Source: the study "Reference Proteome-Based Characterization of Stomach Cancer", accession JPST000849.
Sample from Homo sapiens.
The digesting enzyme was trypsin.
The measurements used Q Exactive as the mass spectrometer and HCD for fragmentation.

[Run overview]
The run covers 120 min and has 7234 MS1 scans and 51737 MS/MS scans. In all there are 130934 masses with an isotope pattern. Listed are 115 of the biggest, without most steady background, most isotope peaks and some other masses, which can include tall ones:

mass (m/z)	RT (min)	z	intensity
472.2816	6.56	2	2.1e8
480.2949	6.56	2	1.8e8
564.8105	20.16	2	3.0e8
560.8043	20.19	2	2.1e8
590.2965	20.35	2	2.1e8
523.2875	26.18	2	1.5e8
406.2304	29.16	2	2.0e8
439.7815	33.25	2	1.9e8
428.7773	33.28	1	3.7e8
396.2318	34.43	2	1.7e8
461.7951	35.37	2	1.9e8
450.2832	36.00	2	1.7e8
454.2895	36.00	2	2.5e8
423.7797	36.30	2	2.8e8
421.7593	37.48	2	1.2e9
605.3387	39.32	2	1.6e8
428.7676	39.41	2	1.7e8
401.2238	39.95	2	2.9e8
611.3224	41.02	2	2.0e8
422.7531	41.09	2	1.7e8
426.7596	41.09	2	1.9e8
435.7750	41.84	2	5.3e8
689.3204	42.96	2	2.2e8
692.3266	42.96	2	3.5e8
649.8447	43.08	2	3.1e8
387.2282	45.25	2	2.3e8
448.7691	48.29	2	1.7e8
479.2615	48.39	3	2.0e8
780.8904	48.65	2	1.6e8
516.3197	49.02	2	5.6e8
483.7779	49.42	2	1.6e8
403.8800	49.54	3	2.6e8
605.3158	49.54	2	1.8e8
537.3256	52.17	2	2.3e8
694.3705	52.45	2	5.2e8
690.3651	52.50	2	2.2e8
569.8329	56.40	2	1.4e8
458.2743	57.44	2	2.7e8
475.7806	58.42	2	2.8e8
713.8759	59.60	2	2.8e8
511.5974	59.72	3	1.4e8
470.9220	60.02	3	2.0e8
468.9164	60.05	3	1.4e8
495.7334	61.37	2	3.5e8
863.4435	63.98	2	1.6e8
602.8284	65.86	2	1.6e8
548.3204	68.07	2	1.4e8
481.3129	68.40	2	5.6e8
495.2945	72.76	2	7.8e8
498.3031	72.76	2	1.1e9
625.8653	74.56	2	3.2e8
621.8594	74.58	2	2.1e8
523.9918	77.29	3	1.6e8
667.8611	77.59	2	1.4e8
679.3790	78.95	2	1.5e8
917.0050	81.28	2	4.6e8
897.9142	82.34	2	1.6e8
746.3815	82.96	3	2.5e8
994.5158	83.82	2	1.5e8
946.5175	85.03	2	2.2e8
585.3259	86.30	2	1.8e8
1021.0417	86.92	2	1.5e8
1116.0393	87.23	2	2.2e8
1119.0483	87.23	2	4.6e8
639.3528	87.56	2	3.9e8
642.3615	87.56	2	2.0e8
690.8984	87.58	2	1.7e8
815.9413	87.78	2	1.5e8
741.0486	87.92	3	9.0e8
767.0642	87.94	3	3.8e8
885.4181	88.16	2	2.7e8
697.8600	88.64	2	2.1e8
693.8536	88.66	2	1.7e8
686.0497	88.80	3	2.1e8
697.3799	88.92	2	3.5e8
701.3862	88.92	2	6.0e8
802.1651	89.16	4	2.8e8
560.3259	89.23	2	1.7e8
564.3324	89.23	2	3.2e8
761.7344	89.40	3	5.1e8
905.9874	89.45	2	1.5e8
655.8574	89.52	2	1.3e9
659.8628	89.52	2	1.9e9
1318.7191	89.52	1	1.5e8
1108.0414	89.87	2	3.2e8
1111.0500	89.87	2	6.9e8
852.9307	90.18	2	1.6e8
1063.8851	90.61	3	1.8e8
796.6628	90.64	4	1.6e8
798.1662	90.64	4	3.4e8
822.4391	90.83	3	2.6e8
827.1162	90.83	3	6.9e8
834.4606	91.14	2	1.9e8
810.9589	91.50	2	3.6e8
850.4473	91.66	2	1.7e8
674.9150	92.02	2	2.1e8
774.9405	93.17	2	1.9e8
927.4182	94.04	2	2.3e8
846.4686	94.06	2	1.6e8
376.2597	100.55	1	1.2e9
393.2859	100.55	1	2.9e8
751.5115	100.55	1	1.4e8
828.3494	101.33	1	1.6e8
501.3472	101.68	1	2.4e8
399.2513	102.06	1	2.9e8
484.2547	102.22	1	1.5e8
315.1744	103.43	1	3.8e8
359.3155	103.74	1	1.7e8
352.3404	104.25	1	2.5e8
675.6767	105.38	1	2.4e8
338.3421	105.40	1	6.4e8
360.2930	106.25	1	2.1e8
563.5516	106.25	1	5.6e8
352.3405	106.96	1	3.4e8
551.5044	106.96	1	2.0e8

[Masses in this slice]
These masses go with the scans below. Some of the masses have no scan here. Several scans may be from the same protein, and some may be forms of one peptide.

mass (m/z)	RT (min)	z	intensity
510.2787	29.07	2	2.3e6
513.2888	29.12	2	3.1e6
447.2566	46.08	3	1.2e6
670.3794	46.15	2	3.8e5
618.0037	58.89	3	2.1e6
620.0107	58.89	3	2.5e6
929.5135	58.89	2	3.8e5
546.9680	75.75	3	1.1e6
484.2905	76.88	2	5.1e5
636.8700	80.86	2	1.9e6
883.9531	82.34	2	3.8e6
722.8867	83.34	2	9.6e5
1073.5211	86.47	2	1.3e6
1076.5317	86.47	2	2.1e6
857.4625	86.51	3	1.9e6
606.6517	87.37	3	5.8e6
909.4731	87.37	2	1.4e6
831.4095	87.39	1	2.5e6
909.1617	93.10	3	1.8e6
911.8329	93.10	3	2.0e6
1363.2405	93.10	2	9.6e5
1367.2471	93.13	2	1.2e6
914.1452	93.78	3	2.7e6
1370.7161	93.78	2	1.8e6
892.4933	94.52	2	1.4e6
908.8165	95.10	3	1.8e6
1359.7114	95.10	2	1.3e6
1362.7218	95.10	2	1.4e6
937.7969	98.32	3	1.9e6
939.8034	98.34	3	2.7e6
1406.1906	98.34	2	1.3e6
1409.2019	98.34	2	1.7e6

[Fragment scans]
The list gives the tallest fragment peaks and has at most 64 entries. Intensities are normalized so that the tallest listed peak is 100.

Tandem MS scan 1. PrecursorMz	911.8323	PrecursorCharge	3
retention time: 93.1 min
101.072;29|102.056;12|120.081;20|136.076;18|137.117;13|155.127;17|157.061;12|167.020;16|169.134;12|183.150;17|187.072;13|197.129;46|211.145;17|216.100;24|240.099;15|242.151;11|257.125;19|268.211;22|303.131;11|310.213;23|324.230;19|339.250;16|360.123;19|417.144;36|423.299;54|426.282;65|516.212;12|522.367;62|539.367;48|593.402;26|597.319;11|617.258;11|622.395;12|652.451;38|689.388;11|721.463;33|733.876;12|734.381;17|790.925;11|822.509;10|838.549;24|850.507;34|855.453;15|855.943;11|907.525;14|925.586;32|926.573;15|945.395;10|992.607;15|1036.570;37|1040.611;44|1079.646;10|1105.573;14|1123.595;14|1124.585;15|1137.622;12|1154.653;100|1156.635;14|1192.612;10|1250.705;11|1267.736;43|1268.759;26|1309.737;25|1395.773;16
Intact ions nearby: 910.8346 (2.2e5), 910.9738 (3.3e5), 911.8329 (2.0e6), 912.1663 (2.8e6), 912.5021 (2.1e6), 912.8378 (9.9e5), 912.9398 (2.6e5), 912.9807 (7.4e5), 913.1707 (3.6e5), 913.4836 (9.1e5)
Matched peaks: 1154.653 is y11; 426.282 is y4; 522.367 is b5; 423.299 is b4; 539.367 is y5; 197.129 is b2; 1040.611 is y10; 1267.736 is y12; 652.451 is y6; 1036.570 is b10; 850.507 is b8; 721.463 is b7; 925.586 is y9; 101.072 is immonium Q; 593.402 is b6; 838.549 is y8; 216.100 is internal SQ; 310.213 is b3; 268.211 is y2; 257.125 is internal QQ; 324.230 is internal PIL; 183.150 is internal PI-CO; 211.145 is internal PI; 155.127 is y1; 339.250 is y3; 1123.595 is b11; 907.525 is b9; 137.117 is y1-H2O; 187.072 is internal EG; 1137.622 is y11-NH3; 102.056 is immonium E; 622.395 is internal PILVAQ; 169.134 is a2; 303.131 is internal SSQ; 1250.705 is y12-NH3; 242.151 is internal QL; 822.509 is a8; 1192.612 is b12-H2O
Best match: VPILVAQEGESSQQLNDSSVIISALK(+8)
Match confidence: 98%

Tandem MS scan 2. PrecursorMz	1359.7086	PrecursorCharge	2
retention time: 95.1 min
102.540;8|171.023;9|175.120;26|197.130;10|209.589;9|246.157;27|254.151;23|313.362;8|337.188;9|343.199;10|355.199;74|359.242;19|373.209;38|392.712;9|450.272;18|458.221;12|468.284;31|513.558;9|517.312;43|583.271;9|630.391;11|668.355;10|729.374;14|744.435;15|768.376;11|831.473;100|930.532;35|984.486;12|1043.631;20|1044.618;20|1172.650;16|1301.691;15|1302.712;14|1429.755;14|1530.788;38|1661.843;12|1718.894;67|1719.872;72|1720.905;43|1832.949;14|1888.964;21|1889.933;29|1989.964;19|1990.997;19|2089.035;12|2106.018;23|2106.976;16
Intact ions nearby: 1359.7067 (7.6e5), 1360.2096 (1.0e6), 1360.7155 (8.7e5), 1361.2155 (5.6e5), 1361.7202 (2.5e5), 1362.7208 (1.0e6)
Matched peaks: 831.473 is y8; 355.199 is b4-H2O; 1718.894 is y16; 517.312 is y5; 1530.788 is y14; 373.209 is b4; 930.532 is y9; 468.284 is b5-H2O; 246.157 is y2; 175.120 is y1; 254.151 is b3-H2O; 1888.964 is y18; 1043.631 is y10; 359.242 is y3; 1172.650 is y11; 1301.691 is y12; 744.435 is y7; 1429.755 is y13; 729.374 is b7; 1661.843 is y15; 2089.035 is b20; 458.221 is internal TIQD; 630.391 is y6; 343.199 is internal TIQ
Best match: GTITIQDTGIGMTQEELVSNLGTIAR
Match confidence: 99%

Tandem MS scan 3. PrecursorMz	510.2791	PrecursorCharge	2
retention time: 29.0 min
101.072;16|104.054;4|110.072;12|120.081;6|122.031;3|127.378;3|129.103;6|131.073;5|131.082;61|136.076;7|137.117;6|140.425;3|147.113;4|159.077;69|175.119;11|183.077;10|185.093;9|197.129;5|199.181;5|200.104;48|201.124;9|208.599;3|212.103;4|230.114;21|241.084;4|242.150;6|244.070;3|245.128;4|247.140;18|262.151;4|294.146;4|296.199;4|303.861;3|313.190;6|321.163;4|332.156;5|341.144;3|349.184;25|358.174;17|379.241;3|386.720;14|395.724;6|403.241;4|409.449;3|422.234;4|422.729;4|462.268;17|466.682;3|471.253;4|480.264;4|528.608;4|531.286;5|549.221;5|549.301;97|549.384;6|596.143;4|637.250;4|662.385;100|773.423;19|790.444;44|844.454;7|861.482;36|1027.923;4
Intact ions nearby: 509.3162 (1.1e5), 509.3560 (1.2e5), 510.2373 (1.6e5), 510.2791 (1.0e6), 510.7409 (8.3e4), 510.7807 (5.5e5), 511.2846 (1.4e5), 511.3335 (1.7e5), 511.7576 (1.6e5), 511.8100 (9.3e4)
Matched peaks: 662.385 is y6; 549.301 is y5; 159.077 is b2; 131.082 is a2; 200.104 is internal AQ; 790.444 is y7; 861.482 is y8; 349.184 is y3; 230.114 is b3; 773.423 is y7-NH3; 462.268 is y4; 358.174 is b4; 101.072 is immonium Q; 386.720 is y7-H2O++; 175.119 is y1; 201.124 is internal LS; 844.454 is y8-NH3; 242.150 is internal QL; 395.724 is y7++; 313.190 is internal AQL; 531.286 is y5-H2O; 332.156 is y3-NH3; 262.151 is y2; 422.729 is y8-NH3++; 245.128 is y2-NH3; 471.253 is b5; 212.103 is b3-H2O; 341.144 is b4-NH3
Best match: SAAQLSLSSR
Match confidence: 99%

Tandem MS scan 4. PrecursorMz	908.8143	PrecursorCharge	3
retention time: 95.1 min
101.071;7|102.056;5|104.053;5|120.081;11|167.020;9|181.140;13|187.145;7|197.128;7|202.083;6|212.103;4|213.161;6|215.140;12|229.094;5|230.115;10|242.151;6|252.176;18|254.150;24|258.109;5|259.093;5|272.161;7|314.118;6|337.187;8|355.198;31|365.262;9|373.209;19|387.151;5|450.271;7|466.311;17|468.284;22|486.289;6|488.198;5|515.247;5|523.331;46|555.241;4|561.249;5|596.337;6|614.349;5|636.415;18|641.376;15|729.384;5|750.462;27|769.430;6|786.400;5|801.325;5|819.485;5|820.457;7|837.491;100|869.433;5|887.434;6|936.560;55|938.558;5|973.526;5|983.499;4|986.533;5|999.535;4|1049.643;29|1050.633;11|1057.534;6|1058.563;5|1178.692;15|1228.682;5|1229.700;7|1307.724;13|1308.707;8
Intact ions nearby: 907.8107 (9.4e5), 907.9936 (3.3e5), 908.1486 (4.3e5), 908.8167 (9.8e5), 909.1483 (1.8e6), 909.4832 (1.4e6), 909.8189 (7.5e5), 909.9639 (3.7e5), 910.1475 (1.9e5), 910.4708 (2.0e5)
Relative to scan 2, this peptide measures about 6.02 Da heavier. The peaks in common include scan 2's b4 and b7. Shifted by that mass: that scan's y1 to 181.140, y2 to 252.176, y3 to 365.262, y5 to 523.331, y6 to 636.415.
Matched peaks: 837.491 is y8; 936.560 is y9; 523.331 is y5; 355.198 is b4-H2O; 1049.643 is y10; 750.462 is y7; 254.150 is b3-H2O; 468.284 is b5-H2O; 373.209 is b4; 252.176 is y2; 636.415 is y6; 466.311 is y4; 1178.692 is y11; 1307.724 is y12; 181.140 is y1; 215.140 is internal TI; 230.115 is internal TQ; 365.262 is y3; 820.457 is y8-NH3; 187.145 is internal TI-CO; 101.071 is immonium Q; 197.128 is internal TI-H2O; 272.161 is b3; 486.289 is b5; 202.083 is internal SN; 213.161 is internal LV; 242.151 is internal IQ; 887.434 is b9; 596.337 is b6-H2O; 819.485 is y8-H2O; 387.151 is internal QEE; 104.053 is immonium M; 102.056 is immonium E; 614.349 is b6; 258.109 is internal QE; 869.433 is b9-H2O; 488.198 is internal TQEE; 729.384 is b7; 259.093 is internal EE; 212.103 is internal TQ-H2O; 983.499 is b10-NH3
Best match: GTITIQDTGIGMTQEELVSNLGTIAR(+6)
Match confidence: 99%

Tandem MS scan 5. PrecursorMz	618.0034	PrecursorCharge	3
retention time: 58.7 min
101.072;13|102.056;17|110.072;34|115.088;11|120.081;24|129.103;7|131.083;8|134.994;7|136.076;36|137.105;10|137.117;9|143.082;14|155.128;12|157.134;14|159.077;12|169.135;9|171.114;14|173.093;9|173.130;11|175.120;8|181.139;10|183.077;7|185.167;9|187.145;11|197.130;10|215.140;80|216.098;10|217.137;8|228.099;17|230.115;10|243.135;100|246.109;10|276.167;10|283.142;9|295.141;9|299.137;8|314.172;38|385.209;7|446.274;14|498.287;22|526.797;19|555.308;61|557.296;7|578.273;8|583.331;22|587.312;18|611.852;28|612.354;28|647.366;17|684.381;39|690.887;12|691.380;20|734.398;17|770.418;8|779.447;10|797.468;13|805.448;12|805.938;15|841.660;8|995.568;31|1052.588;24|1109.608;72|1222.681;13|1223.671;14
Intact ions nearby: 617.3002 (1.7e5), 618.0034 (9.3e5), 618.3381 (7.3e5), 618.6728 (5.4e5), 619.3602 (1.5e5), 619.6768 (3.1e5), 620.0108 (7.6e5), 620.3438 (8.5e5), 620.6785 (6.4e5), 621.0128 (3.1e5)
Matched peaks: 243.135 is b2; 215.140 is a2; 1109.608 is y11; 555.308 is y11++; 684.381 is y6; 314.172 is b3; 110.072 is immonium H; 995.568 is y9; 612.354 is y12++ iso1; 611.852 is y12++; 1052.588 is y10; 498.287 is y9++; 583.331 is y5; 526.797 is y10++; 647.366 is y13++; 228.099 is internal ASS-H2O; 734.398 is y15++; 102.056 is immonium E; 143.082 is internal AA; 171.114 is internal LG; 446.274 is y4; 1222.681 is y12; 797.468 is y7; 690.887 is y14++; 159.077 is internal AS; 805.448 is y17++; 115.088 is internal AA-CO; 246.109 is internal ASS; 276.167 is y2; 230.115 is internal AAS; 779.447 is y7-H2O; 175.120 is y1; 131.083 is internal AS-CO; 385.209 is b4
Best match: LEAASSALGGPTLTHAVTR
Match confidence: 99%

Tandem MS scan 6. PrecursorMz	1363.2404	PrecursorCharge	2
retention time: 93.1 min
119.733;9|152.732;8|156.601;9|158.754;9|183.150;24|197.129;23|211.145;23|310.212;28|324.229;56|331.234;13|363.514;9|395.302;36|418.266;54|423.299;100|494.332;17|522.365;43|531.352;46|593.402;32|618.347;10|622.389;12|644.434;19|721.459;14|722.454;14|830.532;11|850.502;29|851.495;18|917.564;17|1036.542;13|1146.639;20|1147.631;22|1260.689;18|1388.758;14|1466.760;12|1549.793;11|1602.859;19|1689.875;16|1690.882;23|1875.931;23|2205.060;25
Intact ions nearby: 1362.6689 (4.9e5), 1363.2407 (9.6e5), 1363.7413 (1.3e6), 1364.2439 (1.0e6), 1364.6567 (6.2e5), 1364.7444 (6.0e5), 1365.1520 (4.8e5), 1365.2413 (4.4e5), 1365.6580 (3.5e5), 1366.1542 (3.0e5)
Relative to scan 1, the neutral mass is about 8.01 Da lighter. Recurring here: that scan's b2, b3, b4, b5, b6, b7 and b8. Moved by the same mass: scan 1's y3 to 331.234, y4 to 418.266, y5 to 531.352, y6 to 644.434, y8 to 830.532.
Matched peaks: 423.299 is b4; 324.229 is internal PIL; 418.266 is y4; 531.352 is y5; 522.365 is b5; 395.302 is a4; 593.402 is b6; 850.502 is b8; 310.212 is b3; 183.150 is internal PI-CO; 197.129 is b2; 1690.882 is y16 iso1; 211.145 is internal PI; 1146.639 is y11; 644.434 is y6; 1602.859 is y15; 917.564 is y9; 494.332 is internal PILVA; 1689.875 is y16; 721.459 is b7; 331.234 is y3; 1466.760 is b14; 622.389 is internal PILVAQ; 830.532 is y8
Best match: VPILVAQEGESSQQLNDSSVIISALK
Match confidence: 99%

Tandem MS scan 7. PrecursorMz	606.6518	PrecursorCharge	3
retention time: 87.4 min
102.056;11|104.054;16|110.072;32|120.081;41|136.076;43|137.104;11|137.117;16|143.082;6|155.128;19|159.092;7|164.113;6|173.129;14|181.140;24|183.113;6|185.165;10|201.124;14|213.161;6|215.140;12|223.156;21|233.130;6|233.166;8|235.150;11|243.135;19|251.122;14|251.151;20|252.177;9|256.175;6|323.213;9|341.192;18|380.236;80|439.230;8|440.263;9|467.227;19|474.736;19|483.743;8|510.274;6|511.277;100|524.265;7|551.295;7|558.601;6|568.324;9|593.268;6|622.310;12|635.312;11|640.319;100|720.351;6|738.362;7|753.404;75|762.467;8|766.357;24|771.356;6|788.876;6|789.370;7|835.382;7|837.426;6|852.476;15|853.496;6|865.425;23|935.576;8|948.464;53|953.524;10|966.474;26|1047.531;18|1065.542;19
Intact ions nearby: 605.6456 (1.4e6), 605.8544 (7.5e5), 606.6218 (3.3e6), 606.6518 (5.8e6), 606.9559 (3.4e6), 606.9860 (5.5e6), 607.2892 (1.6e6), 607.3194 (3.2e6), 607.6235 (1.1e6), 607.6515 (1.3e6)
Matched peaks: 511.277 is y5; 640.319 is y6; 380.236 is y4; 753.404 is y7; 948.464 is b9-H2O; 110.072 is immonium H; 966.474 is b9; 766.357 is b7; 181.140 is y1; 865.425 is b8; 1065.542 is b10; 467.227 is b4; 243.135 is internal LE; 474.736 is b9-H2O++; 1047.531 is b10-H2O; 104.054 is immonium M; 852.476 is y8; 201.124 is a2; 215.140 is internal LE-CO; 622.310 is y6-H2O; 635.312 is b6; 102.056 is immonium E; 235.150 is y2-NH3; 185.165 is internal VL-CO; 953.524 is y9; 252.177 is y2; 323.213 is y3; 439.230 is a4; 483.743 is b9++; 524.265 is b10-H2O++; 738.362 is a7; 213.161 is internal VL; 143.082 is internal AA; 837.426 is a8; 164.113 is y1-NH3
Best match: LDTHPAMVTVLEMGAAR(+6)
Match confidence: 99%

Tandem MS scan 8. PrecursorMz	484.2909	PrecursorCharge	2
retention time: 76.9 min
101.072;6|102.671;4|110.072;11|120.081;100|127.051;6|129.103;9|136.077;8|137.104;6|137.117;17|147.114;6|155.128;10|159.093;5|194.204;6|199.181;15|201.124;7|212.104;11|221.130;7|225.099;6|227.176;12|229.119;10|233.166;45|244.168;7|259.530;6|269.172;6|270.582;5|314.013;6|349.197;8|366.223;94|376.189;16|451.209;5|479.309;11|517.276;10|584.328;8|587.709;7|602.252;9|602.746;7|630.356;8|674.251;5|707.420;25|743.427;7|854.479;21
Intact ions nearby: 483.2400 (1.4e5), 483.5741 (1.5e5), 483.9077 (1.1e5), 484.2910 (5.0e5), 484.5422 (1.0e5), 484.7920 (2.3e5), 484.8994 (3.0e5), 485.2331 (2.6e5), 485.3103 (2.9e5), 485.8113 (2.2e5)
Matched peaks: 120.081 is immonium F; 366.223 is y3; 233.166 is a2; 707.420 is y6; 137.117 is y1-H2O; 376.189 is b3; 199.181 is internal LL-CO; 227.176 is internal LL; 479.309 is y4; 212.104 is internal PN; 155.128 is y1; 229.119 is internal DL; 349.197 is y3-NH3; 201.124 is internal DL-CO; 269.172 is y2
Best match: IFDLLPNK(+8)
Match confidence: 99%

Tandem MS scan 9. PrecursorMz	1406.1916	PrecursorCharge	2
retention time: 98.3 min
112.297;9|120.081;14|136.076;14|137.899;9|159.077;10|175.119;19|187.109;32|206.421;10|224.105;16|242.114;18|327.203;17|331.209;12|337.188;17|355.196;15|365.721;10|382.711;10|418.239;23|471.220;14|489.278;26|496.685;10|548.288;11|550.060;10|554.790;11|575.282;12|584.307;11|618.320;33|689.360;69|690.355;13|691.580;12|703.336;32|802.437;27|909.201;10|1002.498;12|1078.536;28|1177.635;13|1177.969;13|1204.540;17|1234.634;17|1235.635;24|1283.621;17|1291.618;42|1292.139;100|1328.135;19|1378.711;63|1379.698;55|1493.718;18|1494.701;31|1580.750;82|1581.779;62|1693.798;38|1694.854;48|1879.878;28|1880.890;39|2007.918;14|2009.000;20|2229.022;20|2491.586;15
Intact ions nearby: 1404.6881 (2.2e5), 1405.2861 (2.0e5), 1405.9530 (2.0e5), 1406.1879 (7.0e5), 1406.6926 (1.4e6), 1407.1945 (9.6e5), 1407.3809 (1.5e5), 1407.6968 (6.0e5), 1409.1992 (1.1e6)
Matched peaks: 1580.750 is y16; 689.360 is y7; 1378.711 is y14; 1291.618 is y25++; 1880.890 is b19; 618.320 is y6; 1078.536 is y10; 802.437 is y8; 489.278 is y5; 1235.635 is y12 iso1; 418.239 is y4; 175.119 is y1; 242.114 is internal PGS; 1493.718 is y15; 1234.634 is y12; 224.105 is internal PGS-H2O; 355.196 is internal PGSL; 136.076 is immonium Y; 120.081 is immonium F; 471.220 is b6; 1177.635 is y11; 575.282 is internal PGSLGY; 331.209 is y3; 584.307 is b7; 159.077 is b2
Best match: SAAPGSLGYQWLSDGSGVFEIAEASGVR
Match confidence: 99%

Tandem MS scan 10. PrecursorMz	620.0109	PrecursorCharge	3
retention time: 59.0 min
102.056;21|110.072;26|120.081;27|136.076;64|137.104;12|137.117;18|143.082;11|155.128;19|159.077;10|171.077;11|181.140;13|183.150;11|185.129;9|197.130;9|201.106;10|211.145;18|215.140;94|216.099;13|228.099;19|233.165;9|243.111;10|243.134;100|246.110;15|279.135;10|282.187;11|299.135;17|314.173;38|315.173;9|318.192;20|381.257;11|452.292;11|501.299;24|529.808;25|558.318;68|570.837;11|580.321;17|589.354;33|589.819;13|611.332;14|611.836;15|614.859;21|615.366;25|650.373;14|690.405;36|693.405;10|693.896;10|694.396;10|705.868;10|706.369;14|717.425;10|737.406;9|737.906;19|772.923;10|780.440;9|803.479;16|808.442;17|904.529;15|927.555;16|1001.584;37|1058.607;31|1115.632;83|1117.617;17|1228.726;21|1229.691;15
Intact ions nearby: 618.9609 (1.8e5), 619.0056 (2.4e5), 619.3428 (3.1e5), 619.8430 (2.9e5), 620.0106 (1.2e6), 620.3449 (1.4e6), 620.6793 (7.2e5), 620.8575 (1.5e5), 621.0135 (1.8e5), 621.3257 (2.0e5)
Against scan 5, this peptide measures about 6.02 Da heavier. The peaks in common include scan 5's b2 and b3. Moved by the same mass: scan 5's y1 to 181.140, y2 to 282.187, y4 to 452.292, y5 to 589.354, y6 to 690.405.
Matched peaks: 243.134 is b2; 215.140 is a2; 1115.632 is y11; 558.318 is y11++; 314.173 is b3; 1001.584 is y9; 690.405 is y6; 589.354 is y5; 1058.607 is y10; 110.072 is immonium H; 615.366 is y12++ iso1; 529.808 is y10++; 501.299 is y9++; 614.859 is y12++; 1228.726 is y12; 102.056 is immonium E; 228.099 is internal ASS-H2O; 808.442 is y17++; 803.479 is y7; 246.110 is internal ASS; 904.529 is y8; 650.373 is y13++; 181.140 is y1; 381.257 is y3; 282.187 is y2; 452.292 is y4; 143.082 is internal AA; 772.923 is y16++; 694.396 is y14++ iso1; 693.896 is y14++; 159.077 is internal AS; 737.406 is y15++; 185.129 is internal AL
Best match: LEAASSALGGPTLTHAVTR(+6)
Match confidence: 99%

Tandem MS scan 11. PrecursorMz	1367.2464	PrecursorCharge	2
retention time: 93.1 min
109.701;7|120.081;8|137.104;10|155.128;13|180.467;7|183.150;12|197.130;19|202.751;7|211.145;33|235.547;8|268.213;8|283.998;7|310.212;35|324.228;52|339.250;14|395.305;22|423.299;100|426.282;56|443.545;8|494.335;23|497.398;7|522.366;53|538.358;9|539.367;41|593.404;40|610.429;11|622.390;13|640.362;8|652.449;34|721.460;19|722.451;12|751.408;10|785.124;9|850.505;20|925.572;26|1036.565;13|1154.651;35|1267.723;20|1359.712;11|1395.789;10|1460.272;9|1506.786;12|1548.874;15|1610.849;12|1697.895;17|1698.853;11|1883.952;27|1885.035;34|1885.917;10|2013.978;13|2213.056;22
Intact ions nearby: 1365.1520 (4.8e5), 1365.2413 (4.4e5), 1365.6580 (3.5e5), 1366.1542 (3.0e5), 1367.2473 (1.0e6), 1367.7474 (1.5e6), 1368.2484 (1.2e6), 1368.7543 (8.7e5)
Same neutral mass as scan 1, in a different charge state and at about the same time. Shared peaks include scan 1's y2, y3, y4, y5, y6, y9, y11 and y12.
Matched peaks: 423.299 is b4; 426.282 is y4; 522.366 is b5; 324.228 is internal PIL; 539.367 is y5; 593.404 is b6; 310.212 is b3; 1154.651 is y11; 652.449 is y6; 211.145 is internal PI; 1883.952 is y18; 925.572 is y9; 494.335 is internal PILVA; 395.305 is a4; 850.505 is b8; 1267.723 is y12; 721.460 is b7; 197.130 is b2; 1697.895 is y16; 339.250 is y3; 622.390 is internal PILVAQ; 1036.565 is b10; 155.128 is y1; 183.150 is internal PI-CO; 1395.789 is y13; 268.213 is y2
Best match: VPILVAQEGESSQQLNDSSVIISALK(+8)
Match confidence: 99%

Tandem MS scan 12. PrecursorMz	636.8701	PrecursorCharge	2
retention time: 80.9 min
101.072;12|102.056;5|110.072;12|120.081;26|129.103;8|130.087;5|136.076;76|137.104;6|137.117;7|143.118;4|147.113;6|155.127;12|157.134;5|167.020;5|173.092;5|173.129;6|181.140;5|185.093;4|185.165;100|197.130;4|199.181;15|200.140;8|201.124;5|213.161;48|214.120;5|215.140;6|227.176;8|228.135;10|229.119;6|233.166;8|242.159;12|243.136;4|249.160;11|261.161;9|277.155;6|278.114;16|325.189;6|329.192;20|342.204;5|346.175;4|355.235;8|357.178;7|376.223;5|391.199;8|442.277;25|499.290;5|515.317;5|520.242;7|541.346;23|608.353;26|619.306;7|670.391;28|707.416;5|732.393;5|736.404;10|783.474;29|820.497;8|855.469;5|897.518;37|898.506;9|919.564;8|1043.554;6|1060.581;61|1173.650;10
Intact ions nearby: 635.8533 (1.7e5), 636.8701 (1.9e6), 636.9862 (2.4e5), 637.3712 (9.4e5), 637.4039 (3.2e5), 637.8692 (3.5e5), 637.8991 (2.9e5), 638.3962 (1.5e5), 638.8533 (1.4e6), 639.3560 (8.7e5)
Matched peaks: 185.165 is a2; 136.076 is immonium Y; 1060.581 is y9; 213.161 is b2; 897.518 is y8; 783.474 is y7; 670.391 is y6; 442.277 is y4; 541.346 is y5; 329.192 is y3; 278.114 is internal YN; 155.127 is y1; 242.159 is y2; 249.160 is internal LY-CO; 228.135 is internal NL; 200.140 is internal NL-CO; 391.199 is internal LYN; 520.242 is internal YNLE; 357.178 is internal NLE; 137.117 is y1-H2O; 1043.554 is y9-NH3; 215.140 is internal LE-CO; 277.155 is internal LY; 229.119 is internal EV; 173.129 is internal LS-CO; 201.124 is internal LS; 342.204 is internal LEV; 732.393 is b6; 376.223 is b3; 102.056 is immonium E; 243.136 is internal LE
Best match: VLYNLEVLSSK(+8)
Match confidence: 99%

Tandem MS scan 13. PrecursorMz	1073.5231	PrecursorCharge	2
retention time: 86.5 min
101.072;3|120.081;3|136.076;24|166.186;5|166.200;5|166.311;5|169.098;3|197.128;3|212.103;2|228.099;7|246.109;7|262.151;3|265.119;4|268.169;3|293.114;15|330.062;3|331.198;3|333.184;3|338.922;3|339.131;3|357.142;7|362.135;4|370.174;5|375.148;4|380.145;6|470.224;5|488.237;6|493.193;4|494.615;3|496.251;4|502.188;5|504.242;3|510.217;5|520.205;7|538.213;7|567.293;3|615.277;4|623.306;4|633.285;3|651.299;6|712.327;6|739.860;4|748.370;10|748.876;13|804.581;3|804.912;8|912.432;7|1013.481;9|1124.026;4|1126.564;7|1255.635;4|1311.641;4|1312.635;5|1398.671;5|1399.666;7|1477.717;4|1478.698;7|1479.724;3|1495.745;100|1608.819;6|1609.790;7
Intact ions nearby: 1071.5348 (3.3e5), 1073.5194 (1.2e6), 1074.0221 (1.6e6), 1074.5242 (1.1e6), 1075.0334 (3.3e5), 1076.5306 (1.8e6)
Matched peaks: 1495.745 is y14; 136.076 is immonium Y; 293.114 is b2; 748.876 is y14++ iso1; 748.370 is y14++; 1013.481 is y9; 804.912 is y15++; 912.432 is y8; 228.099 is internal SSA-H2O; 1399.666 is y13 iso1; 1126.564 is y10; 1478.698 is y14-NH3; 520.205 is b5-H2O; 246.109 is internal SSA; 538.213 is b5; 651.299 is b6; 712.327 is y6; 380.145 is b3; 1608.819 is y15; 1312.635 is y12 iso1; 370.174 is internal PSGQ; 510.217 is a5; 1398.671 is y13; 375.148 is internal ESSA; 496.251 is y4; 623.306 is a6; 739.860 is y14-NH3++; 1477.717 is y14-H2O; 362.135 is b3-H2O; 1311.641 is y12; 265.119 is a2; 633.285 is b6-H2O; 262.151 is y2; 333.184 is y3
Best match: YESSALPSGQLTSLSEYASR
Match confidence: 99%

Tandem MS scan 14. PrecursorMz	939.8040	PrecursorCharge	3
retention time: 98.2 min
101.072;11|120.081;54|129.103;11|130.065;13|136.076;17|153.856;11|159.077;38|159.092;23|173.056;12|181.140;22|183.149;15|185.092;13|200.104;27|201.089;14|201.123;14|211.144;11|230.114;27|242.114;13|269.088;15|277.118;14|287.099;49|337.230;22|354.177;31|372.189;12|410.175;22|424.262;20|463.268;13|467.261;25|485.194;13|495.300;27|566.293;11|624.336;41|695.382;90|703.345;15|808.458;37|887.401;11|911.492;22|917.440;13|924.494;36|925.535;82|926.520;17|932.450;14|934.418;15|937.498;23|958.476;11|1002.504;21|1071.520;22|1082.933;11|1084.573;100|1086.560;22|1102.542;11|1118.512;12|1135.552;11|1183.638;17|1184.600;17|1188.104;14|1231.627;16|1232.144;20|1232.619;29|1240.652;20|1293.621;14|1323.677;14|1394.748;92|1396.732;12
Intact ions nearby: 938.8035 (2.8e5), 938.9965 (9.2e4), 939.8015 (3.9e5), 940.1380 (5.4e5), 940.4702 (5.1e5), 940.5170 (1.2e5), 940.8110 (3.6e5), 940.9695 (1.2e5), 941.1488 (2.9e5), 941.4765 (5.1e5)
Against scan 9, this peptide measures about 6.02 Da heavier. Recurring here: scan 9's b2. Shifted by that mass: that scan's y1 to 181.140, y3 to 337.230, y4 to 424.262, y5 to 495.300, y6 to 624.336.
Matched peaks: 1084.573 is y10; 695.382 is y7; 120.081 is immonium F; 624.336 is y6; 159.077 is b2; 808.458 is y8; 230.114 is b3; 495.300 is y5; 159.092 is immonium W; 937.498 is y9; 337.230 is y3; 181.140 is y1; 1240.652 is y12; 424.262 is y4; 136.076 is immonium Y; 1183.638 is y11; 1231.627 is b12; 201.123 is internal SL; 277.118 is internal FE; 201.089 is internal AE; 932.450 is b10; 242.114 is internal PGS; 1118.512 is b11; 173.056 is internal DG; 101.072 is immonium Q; 566.293 is b7-H2O
Best match: SAAPGSLGYQWLSDGSGVFEIAEASGVR(+6)
Match confidence: 99%

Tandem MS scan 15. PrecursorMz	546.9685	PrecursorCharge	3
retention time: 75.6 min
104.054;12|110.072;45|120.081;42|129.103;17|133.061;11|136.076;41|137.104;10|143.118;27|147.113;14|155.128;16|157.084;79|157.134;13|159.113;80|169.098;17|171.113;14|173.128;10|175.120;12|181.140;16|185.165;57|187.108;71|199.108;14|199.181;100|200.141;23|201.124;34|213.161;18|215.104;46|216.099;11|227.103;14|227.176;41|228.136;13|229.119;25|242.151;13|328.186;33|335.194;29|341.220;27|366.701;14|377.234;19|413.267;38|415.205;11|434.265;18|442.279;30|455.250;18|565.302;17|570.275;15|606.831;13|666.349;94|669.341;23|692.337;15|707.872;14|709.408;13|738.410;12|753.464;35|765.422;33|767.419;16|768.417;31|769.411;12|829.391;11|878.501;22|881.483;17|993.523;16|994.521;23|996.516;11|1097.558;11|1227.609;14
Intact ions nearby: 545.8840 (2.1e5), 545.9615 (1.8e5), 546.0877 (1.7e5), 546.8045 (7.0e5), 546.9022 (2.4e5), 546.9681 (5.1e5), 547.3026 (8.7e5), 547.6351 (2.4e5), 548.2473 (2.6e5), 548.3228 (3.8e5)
Matched peaks: 199.181 is a2; 110.072 is immonium H; 227.176 is b2; 136.076 is immonium Y; 328.186 is internal DIV; 768.417 is y6; 669.341 is y5; 455.250 is y3; 881.483 is y7; 155.128 is y1; 570.275 is y4; 996.516 is y8; 1097.558 is y9
Best match: LISVETDIVVDHYK(+8)
Match confidence: 98%

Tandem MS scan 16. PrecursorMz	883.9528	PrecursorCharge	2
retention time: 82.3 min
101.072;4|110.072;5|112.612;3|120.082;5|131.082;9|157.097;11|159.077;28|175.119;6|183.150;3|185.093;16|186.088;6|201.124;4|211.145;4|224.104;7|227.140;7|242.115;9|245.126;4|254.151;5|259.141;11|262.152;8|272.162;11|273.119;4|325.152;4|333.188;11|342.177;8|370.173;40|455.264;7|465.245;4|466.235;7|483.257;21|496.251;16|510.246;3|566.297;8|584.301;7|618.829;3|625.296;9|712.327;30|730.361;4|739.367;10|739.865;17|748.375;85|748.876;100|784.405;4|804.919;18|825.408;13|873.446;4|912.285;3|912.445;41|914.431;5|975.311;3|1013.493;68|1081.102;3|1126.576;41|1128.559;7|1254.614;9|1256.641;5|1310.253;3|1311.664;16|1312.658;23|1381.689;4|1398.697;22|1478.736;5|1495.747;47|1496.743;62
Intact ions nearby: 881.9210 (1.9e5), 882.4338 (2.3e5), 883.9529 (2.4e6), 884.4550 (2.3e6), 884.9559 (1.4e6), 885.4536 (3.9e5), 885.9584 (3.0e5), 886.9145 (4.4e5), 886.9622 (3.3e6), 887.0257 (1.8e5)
Against scan 13, this peptide measures about 379.14 Da lighter. The peaks in common include that scan's y8, y9, y10, y12, y13, y14, y14++ and y15++. Shifted by that mass: scan 13's b5 to 159.077 (b2 here), b6 to 272.162 (b3 here).
Matched peaks: 748.876 is y14++ iso1; 748.375 is y14++; 1013.493 is y9; 1496.743 is y14 iso1; 1495.747 is y14; 912.445 is y8; 1126.576 is y10; 370.173 is internal PSGQ; 712.327 is y6; 159.077 is b2; 1312.658 is y12 iso1; 1398.697 is y13; 483.257 is internal PSGQL; 804.919 is y15++; 739.865 is y14-NH3++; 1311.664 is y12; 496.251 is y4; 185.093 is internal PS; 825.408 is y7; 272.162 is b3; 157.097 is internal PS-CO; 333.188 is y3; 739.367 is y14-H2O++; 625.296 is y5; 131.082 is a2; 242.115 is internal PSG; 262.152 is y2; 584.301 is internal PSGQLT; 224.104 is internal PSG-H2O; 175.119 is y1; 186.088 is internal GQ; 254.151 is b3-H2O; 273.119 is internal SGQ; 101.072 is immonium Q; 211.145 is internal LP; 201.124 is internal SL; 245.126 is y2-NH3; 183.150 is internal LP-CO
Best match: SALPSGQLTSLSEYASR
Match confidence: 99%

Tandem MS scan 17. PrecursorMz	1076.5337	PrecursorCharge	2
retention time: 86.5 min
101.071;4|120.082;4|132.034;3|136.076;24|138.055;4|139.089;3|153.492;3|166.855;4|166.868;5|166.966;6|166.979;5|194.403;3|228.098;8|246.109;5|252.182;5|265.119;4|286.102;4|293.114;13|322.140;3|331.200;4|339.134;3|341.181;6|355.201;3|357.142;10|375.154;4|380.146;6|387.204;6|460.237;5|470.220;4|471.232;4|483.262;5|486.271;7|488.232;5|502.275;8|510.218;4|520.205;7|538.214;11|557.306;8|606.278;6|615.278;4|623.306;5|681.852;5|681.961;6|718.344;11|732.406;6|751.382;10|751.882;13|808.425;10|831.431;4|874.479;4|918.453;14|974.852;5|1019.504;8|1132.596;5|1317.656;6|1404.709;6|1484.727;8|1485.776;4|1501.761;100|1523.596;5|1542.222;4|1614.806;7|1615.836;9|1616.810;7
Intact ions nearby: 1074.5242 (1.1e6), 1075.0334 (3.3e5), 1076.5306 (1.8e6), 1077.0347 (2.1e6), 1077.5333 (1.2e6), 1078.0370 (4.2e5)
Relative to scan 13, the neutral mass is about 6.02 Da heavier. Shared peaks include scan 13's b2, b3 and b5. Shifted by that mass: scan 13's y4 to 502.275, y6 to 718.344, y8 to 918.453, y9 to 1019.504, y10 to 1132.596.
Matched peaks: 1501.761 is y14; 136.076 is immonium Y; 918.453 is y8; 293.114 is b2; 751.882 is y14++ iso1; 538.214 is b5; 718.344 is y6; 751.382 is y14++; 1019.504 is y9; 228.098 is internal SSA-H2O; 1484.727 is y14-NH3; 502.275 is y4; 520.205 is b5-H2O; 380.146 is b3; 1404.709 is y13; 1132.596 is y10; 246.109 is internal SSA; 375.154 is internal ESSA; 831.431 is y7; 265.119 is a2; 510.218 is a5; 101.071 is immonium Q; 322.140 is internal YAS; 355.201 is internal LPSG
Best match: YESSALPSGQLTSLSEYASR(+6)
Match confidence: 99%

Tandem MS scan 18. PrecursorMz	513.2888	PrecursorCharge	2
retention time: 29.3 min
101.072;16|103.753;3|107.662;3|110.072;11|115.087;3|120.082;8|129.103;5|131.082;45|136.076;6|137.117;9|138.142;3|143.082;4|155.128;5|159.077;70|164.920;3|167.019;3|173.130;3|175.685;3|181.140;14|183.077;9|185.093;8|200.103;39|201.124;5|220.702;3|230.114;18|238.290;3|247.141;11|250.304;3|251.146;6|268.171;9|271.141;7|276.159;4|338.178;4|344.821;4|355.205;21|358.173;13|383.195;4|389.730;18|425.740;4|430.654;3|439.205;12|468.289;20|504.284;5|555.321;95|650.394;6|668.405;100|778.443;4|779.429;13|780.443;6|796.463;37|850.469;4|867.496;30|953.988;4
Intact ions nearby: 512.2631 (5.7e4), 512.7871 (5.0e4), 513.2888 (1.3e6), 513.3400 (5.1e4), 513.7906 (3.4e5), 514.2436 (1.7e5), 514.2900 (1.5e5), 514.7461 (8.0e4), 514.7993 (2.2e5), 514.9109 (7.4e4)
Relative to scan 3, this peptide measures about 6.02 Da heavier. Recurring here: that scan's b2, b3 and b4. Shifted by that mass: that scan's y1 to 181.140, y2 to 268.171, y3 to 355.205, y4 to 468.289, y5 to 555.321.
Matched peaks: 668.405 is y6; 555.321 is y5; 159.077 is b2; 131.082 is a2; 200.103 is internal AQ; 796.463 is y7; 867.496 is y8; 355.205 is y3; 468.289 is y4; 389.730 is y7-H2O++; 230.114 is b3; 101.072 is immonium Q; 181.140 is y1; 358.173 is b4; 268.171 is y2; 271.141 is internal AAQ; 650.394 is y6-H2O; 251.146 is y2-NH3; 201.124 is internal LS; 504.284 is parent-H2O++; 850.469 is y8-NH3; 338.178 is y3-NH3; 143.082 is internal AA; 425.740 is y8-NH3++; 115.087 is internal AA-CO; 173.130 is internal LS-CO
Best match: SAAQLSLSSR(+6)
Match confidence: 99%

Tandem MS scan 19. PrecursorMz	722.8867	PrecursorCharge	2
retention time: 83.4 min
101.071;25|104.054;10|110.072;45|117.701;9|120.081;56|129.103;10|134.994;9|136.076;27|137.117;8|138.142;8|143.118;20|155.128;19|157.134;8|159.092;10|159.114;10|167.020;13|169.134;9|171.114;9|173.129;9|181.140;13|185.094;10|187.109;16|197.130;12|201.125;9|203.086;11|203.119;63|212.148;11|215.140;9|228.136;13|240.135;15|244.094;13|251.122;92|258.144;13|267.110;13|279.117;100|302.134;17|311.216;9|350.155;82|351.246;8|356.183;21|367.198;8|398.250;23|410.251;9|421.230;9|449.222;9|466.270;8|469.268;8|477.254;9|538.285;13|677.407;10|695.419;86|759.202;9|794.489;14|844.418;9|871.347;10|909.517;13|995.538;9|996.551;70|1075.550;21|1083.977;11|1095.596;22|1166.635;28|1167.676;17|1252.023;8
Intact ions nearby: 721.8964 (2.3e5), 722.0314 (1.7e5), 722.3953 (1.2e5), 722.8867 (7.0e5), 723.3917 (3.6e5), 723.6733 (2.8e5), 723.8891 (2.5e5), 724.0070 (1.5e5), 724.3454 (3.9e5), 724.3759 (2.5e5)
Matched peaks: 279.117 is b2; 251.122 is a2; 695.419 is y7; 350.155 is b3; 996.551 is y10; 120.081 is immonium F; 398.250 is y4; 143.118 is internal AV-CO; 155.128 is y1; 302.134 is internal VSD; 187.109 is internal VS; 240.135 is internal AVS-H2O; 794.489 is y8; 258.144 is internal AVS; 909.517 is y9; 197.130 is internal VP; 203.086 is internal MA; 212.148 is y2; 185.094 is internal PS; 159.114 is internal VS-CO; 677.407 is y7-H2O; 104.054 is immonium M; 421.230 is a4; 449.222 is b4; 169.134 is internal VP-CO; 171.114 is internal AV; 201.125 is internal SL; 311.216 is y3; 173.129 is internal SL-CO; 137.117 is y1-H2O
Best match: FMAVSDVPSLSVGK(+8)
Match confidence: 99%

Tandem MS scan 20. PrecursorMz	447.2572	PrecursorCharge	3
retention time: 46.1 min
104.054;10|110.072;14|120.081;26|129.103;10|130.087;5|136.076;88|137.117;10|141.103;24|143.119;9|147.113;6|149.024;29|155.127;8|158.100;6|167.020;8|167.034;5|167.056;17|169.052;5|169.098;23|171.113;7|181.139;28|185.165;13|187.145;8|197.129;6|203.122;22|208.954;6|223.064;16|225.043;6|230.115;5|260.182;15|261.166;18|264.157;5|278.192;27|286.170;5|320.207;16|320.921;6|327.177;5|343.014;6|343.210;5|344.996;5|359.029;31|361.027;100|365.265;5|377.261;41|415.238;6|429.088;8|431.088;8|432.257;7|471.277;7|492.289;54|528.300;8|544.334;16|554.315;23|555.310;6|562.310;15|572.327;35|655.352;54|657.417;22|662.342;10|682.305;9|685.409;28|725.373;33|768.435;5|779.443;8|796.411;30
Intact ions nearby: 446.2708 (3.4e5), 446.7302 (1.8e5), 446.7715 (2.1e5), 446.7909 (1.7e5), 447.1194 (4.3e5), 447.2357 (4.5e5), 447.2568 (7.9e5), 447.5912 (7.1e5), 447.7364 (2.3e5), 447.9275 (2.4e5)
Matched peaks: 136.076 is immonium Y; 655.352 is y5; 492.289 is y4; 377.261 is y3; 572.327 is b6; 685.409 is b7; 181.139 is y1; 278.192 is y2; 554.315 is b6-H2O; 657.417 is a7; 261.166 is y2-NH3; 544.334 is a6; 260.182 is b2; 471.277 is b5; 768.435 is y6; 343.210 is b7++
Best match: R(+6)PGPGTLYDVPR(+6)
Match confidence: 99%

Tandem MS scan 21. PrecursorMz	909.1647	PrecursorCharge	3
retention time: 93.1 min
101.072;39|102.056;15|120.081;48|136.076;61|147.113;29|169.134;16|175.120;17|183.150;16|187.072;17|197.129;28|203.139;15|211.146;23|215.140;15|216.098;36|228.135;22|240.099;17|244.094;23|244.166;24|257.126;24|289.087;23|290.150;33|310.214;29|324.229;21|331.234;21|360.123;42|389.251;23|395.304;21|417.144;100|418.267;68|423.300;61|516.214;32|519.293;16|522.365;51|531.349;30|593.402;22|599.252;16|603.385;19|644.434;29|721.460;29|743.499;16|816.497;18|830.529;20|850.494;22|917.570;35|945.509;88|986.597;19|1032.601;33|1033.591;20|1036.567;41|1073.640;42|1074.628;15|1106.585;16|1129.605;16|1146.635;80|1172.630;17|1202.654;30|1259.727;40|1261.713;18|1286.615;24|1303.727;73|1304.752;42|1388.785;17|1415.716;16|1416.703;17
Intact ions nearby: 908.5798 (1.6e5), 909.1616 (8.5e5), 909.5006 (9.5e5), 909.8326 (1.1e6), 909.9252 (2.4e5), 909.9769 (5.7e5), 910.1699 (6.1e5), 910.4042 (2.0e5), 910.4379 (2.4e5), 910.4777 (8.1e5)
Same neutral mass as scan 6, in a different charge state and at about the same time. The peaks in common include scan 6's b8, y3, y4, y5, y6, y8, y9 and y11.
Matched peaks: 1146.635 is y11; 418.267 is y4; 423.300 is b4; 522.365 is b5; 1036.567 is b10; 1259.727 is y12; 101.072 is immonium Q; 917.570 is y9; 1032.601 is y10; 531.349 is y5; 721.460 is b7; 310.214 is b3; 147.113 is y1; 644.434 is y6; 197.129 is b2; 850.494 is b8; 593.402 is b6; 395.304 is a4; 331.234 is y3; 324.229 is internal PIL; 830.529 is y8; 169.134 is a2; 743.499 is y7; 1106.585 is b11-NH3; 1129.605 is y11-NH3; 102.056 is immonium E
Best match: VPILVAQEGESSQQLNDSSVIISALK
Match confidence: 99%

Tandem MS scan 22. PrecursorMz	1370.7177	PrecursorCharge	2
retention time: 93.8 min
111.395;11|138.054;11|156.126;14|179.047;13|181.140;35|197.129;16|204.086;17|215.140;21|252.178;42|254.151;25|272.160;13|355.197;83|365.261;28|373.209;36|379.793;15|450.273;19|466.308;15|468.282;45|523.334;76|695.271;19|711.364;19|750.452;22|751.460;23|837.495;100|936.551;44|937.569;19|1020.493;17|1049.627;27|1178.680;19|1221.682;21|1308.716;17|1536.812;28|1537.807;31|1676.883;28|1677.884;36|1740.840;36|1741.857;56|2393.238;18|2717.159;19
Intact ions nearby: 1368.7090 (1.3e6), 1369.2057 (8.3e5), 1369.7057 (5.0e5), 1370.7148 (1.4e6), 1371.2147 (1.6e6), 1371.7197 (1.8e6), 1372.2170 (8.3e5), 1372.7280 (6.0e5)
Relative to scan 4, the neutral mass is about 16.00 Da heavier. The peaks in common include scan 4's y3, y4, y5, y7, y8, y9, y10 and y11.
Matched peaks: 837.495 is y8; 355.197 is b4-H2O; 523.334 is y5; 468.282 is b5-H2O; 936.551 is y9; 252.178 is y2; 1677.884 is y16-CH4SO iso1; 373.209 is b4; 181.140 is y1; 1537.807 is y14 iso1; 1536.812 is y14; 365.261 is y3; 1676.883 is y16-CH4SO; 1049.627 is y10; 254.151 is b3-H2O; 750.452 is y7; 215.140 is internal TI; 1178.680 is y11; 711.364 is b7-H2O; 197.129 is internal TI-H2O; 466.308 is y4; 272.160 is b3
Best match: GTITIQDTGIGM(ox)TQEELVSNLGTIAR(+6)
Match confidence: 99%

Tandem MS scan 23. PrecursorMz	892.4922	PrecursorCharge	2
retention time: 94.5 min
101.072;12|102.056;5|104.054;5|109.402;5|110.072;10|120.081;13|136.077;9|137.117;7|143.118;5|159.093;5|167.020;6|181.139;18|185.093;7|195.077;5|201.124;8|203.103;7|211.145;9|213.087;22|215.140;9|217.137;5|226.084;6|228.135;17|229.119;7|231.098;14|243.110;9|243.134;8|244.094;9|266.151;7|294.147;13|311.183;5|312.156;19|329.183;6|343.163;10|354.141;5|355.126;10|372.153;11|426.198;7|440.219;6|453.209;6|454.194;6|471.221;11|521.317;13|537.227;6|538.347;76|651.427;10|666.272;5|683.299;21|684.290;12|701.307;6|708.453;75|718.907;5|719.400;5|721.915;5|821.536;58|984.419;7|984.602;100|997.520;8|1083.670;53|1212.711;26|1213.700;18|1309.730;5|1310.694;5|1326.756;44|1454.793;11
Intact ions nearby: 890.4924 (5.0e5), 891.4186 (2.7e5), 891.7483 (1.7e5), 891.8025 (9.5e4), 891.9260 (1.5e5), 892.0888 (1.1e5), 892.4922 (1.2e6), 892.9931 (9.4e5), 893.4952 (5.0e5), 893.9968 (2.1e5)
Matched peaks: 984.602 is y8; 538.347 is y4; 708.453 is y6; 821.536 is y7; 1083.670 is y9; 1326.756 is y11; 1212.711 is y10; 213.087 is b2-H2O; 683.299 is b6-H2O; 312.156 is b3-H2O; 181.139 is y1; 228.135 is internal VQ; 231.098 is b2; 120.081 is immonium F; 521.317 is y4-NH3; 101.072 is immonium Q; 684.290 is b6-NH3; 471.221 is internal VQNE; 372.153 is internal QNE; 343.163 is internal NEV; 651.427 is y5; 244.094 is internal NE; 243.110 is internal QN; 136.077 is immonium Y; 211.145 is internal LP; 201.124 is internal TV; 203.103 is a2; 229.119 is internal EV; 226.084 is internal NE-H2O; 329.183 is internal TVQ; 701.307 is b6; 440.219 is b4-H2O; 719.400 is y12-NH3++; 1309.730 is y11-NH3; 718.907 is y12-H2O++; 311.183 is y2-NH3; 102.056 is a1; 354.141 is internal QNE-H2O
Best match: ETVQNEVYLGLPIFR(+6)
Match confidence: 99%

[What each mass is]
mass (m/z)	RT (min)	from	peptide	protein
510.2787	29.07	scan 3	SAAQLSLSSR	PTGES2
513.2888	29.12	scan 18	SAAQLSLSSR(+6)	PTGES2
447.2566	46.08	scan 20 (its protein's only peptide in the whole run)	R(+6)PGPGTLYDVPR(+6)	BCAR1 (rests on one peptide)
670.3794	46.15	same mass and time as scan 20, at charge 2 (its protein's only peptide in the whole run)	R(+6)PGPGTLYDVPR(+6)	BCAR1 (rests on one peptide)
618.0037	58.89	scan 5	LEAASSALGGPTLTHAVTR	USP24
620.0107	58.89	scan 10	LEAASSALGGPTLTHAVTR(+6)	USP24
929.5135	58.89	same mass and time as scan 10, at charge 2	LEAASSALGGPTLTHAVTR(+6)	USP24
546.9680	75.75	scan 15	LISVETDIVVDHYK(+8)	TRAP1
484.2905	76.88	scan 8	IFDLLPNK(+8)	FOCAD
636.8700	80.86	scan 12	VLYNLEVLSSK(+8)	USP24
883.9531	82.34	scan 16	SALPSGQLTSLSEYASR	TRAP1
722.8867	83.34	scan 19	FMAVSDVPSLSVGK(+8)	FOCAD
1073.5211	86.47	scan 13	YESSALPSGQLTSLSEYASR	TRAP1
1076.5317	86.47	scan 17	YESSALPSGQLTSLSEYASR(+6)	TRAP1
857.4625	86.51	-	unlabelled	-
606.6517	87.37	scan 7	LDTHPAMVTVLEMGAAR(+6)	TRAP1
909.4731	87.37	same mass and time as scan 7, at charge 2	LDTHPAMVTVLEMGAAR(+6)	TRAP1
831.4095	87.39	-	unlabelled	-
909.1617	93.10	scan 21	VPILVAQEGESSQQLNDSSVIISALK	PTGES2
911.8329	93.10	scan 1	VPILVAQEGESSQQLNDSSVIISALK(+8)	PTGES2
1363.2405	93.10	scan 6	VPILVAQEGESSQQLNDSSVIISALK	PTGES2
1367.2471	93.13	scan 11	VPILVAQEGESSQQLNDSSVIISALK(+8)	PTGES2
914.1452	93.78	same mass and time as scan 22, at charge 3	GTITIQDTGIGM(ox)TQEELVSNLGTIAR(+6)	TRAP1
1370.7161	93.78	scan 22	GTITIQDTGIGM(ox)TQEELVSNLGTIAR(+6)	TRAP1
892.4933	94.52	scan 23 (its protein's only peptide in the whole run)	ETVQNEVYLGLPIFR(+6)	YJU2 (rests on one peptide)
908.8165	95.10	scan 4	GTITIQDTGIGMTQEELVSNLGTIAR(+6)	TRAP1
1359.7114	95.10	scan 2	GTITIQDTGIGMTQEELVSNLGTIAR	TRAP1
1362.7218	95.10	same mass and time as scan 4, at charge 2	GTITIQDTGIGMTQEELVSNLGTIAR(+6)	TRAP1
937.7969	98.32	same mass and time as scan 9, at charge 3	SAAPGSLGYQWLSDGSGVFEIAEASGVR	TRAP1
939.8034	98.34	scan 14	SAAPGSLGYQWLSDGSGVFEIAEASGVR(+6)	TRAP1
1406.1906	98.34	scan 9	SAAPGSLGYQWLSDGSGVFEIAEASGVR	TRAP1
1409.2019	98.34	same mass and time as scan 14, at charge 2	SAAPGSLGYQWLSDGSGVFEIAEASGVR(+6)	TRAP1

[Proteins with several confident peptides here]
- Scans 1, 3, 6, 11, 18 and 21: 2 peptides of Prostaglandin E synthase 2 (PTGES2, Q9H7Z7). These scans cover residues 90-99 and 148-173 of its 377 residues.
- Scans 2, 4, 7, 9, 13, 14, 15, 16, 17 and 22: 6 peptides of Heat shock protein 75 kDa, mitochondrial (TRAP1, Q12931). These scans cover residues 152-177, 221-248, 470-489, 547-560 and 603-619 of its 704 residues.
- Scans 5, 10 and 12: 2 peptides of Ubiquitin carboxyl-terminal hydrolase 24 (USP24, Q9UPU5). These scans cover residues 877-895 and 1174-1184 of its 2620 residues.
- Scans 8 and 19: 2 peptides of Focadhesin (FOCAD, Q5VW36). These scans cover residues 564-577 and 1537-1544 of its 1801 residues.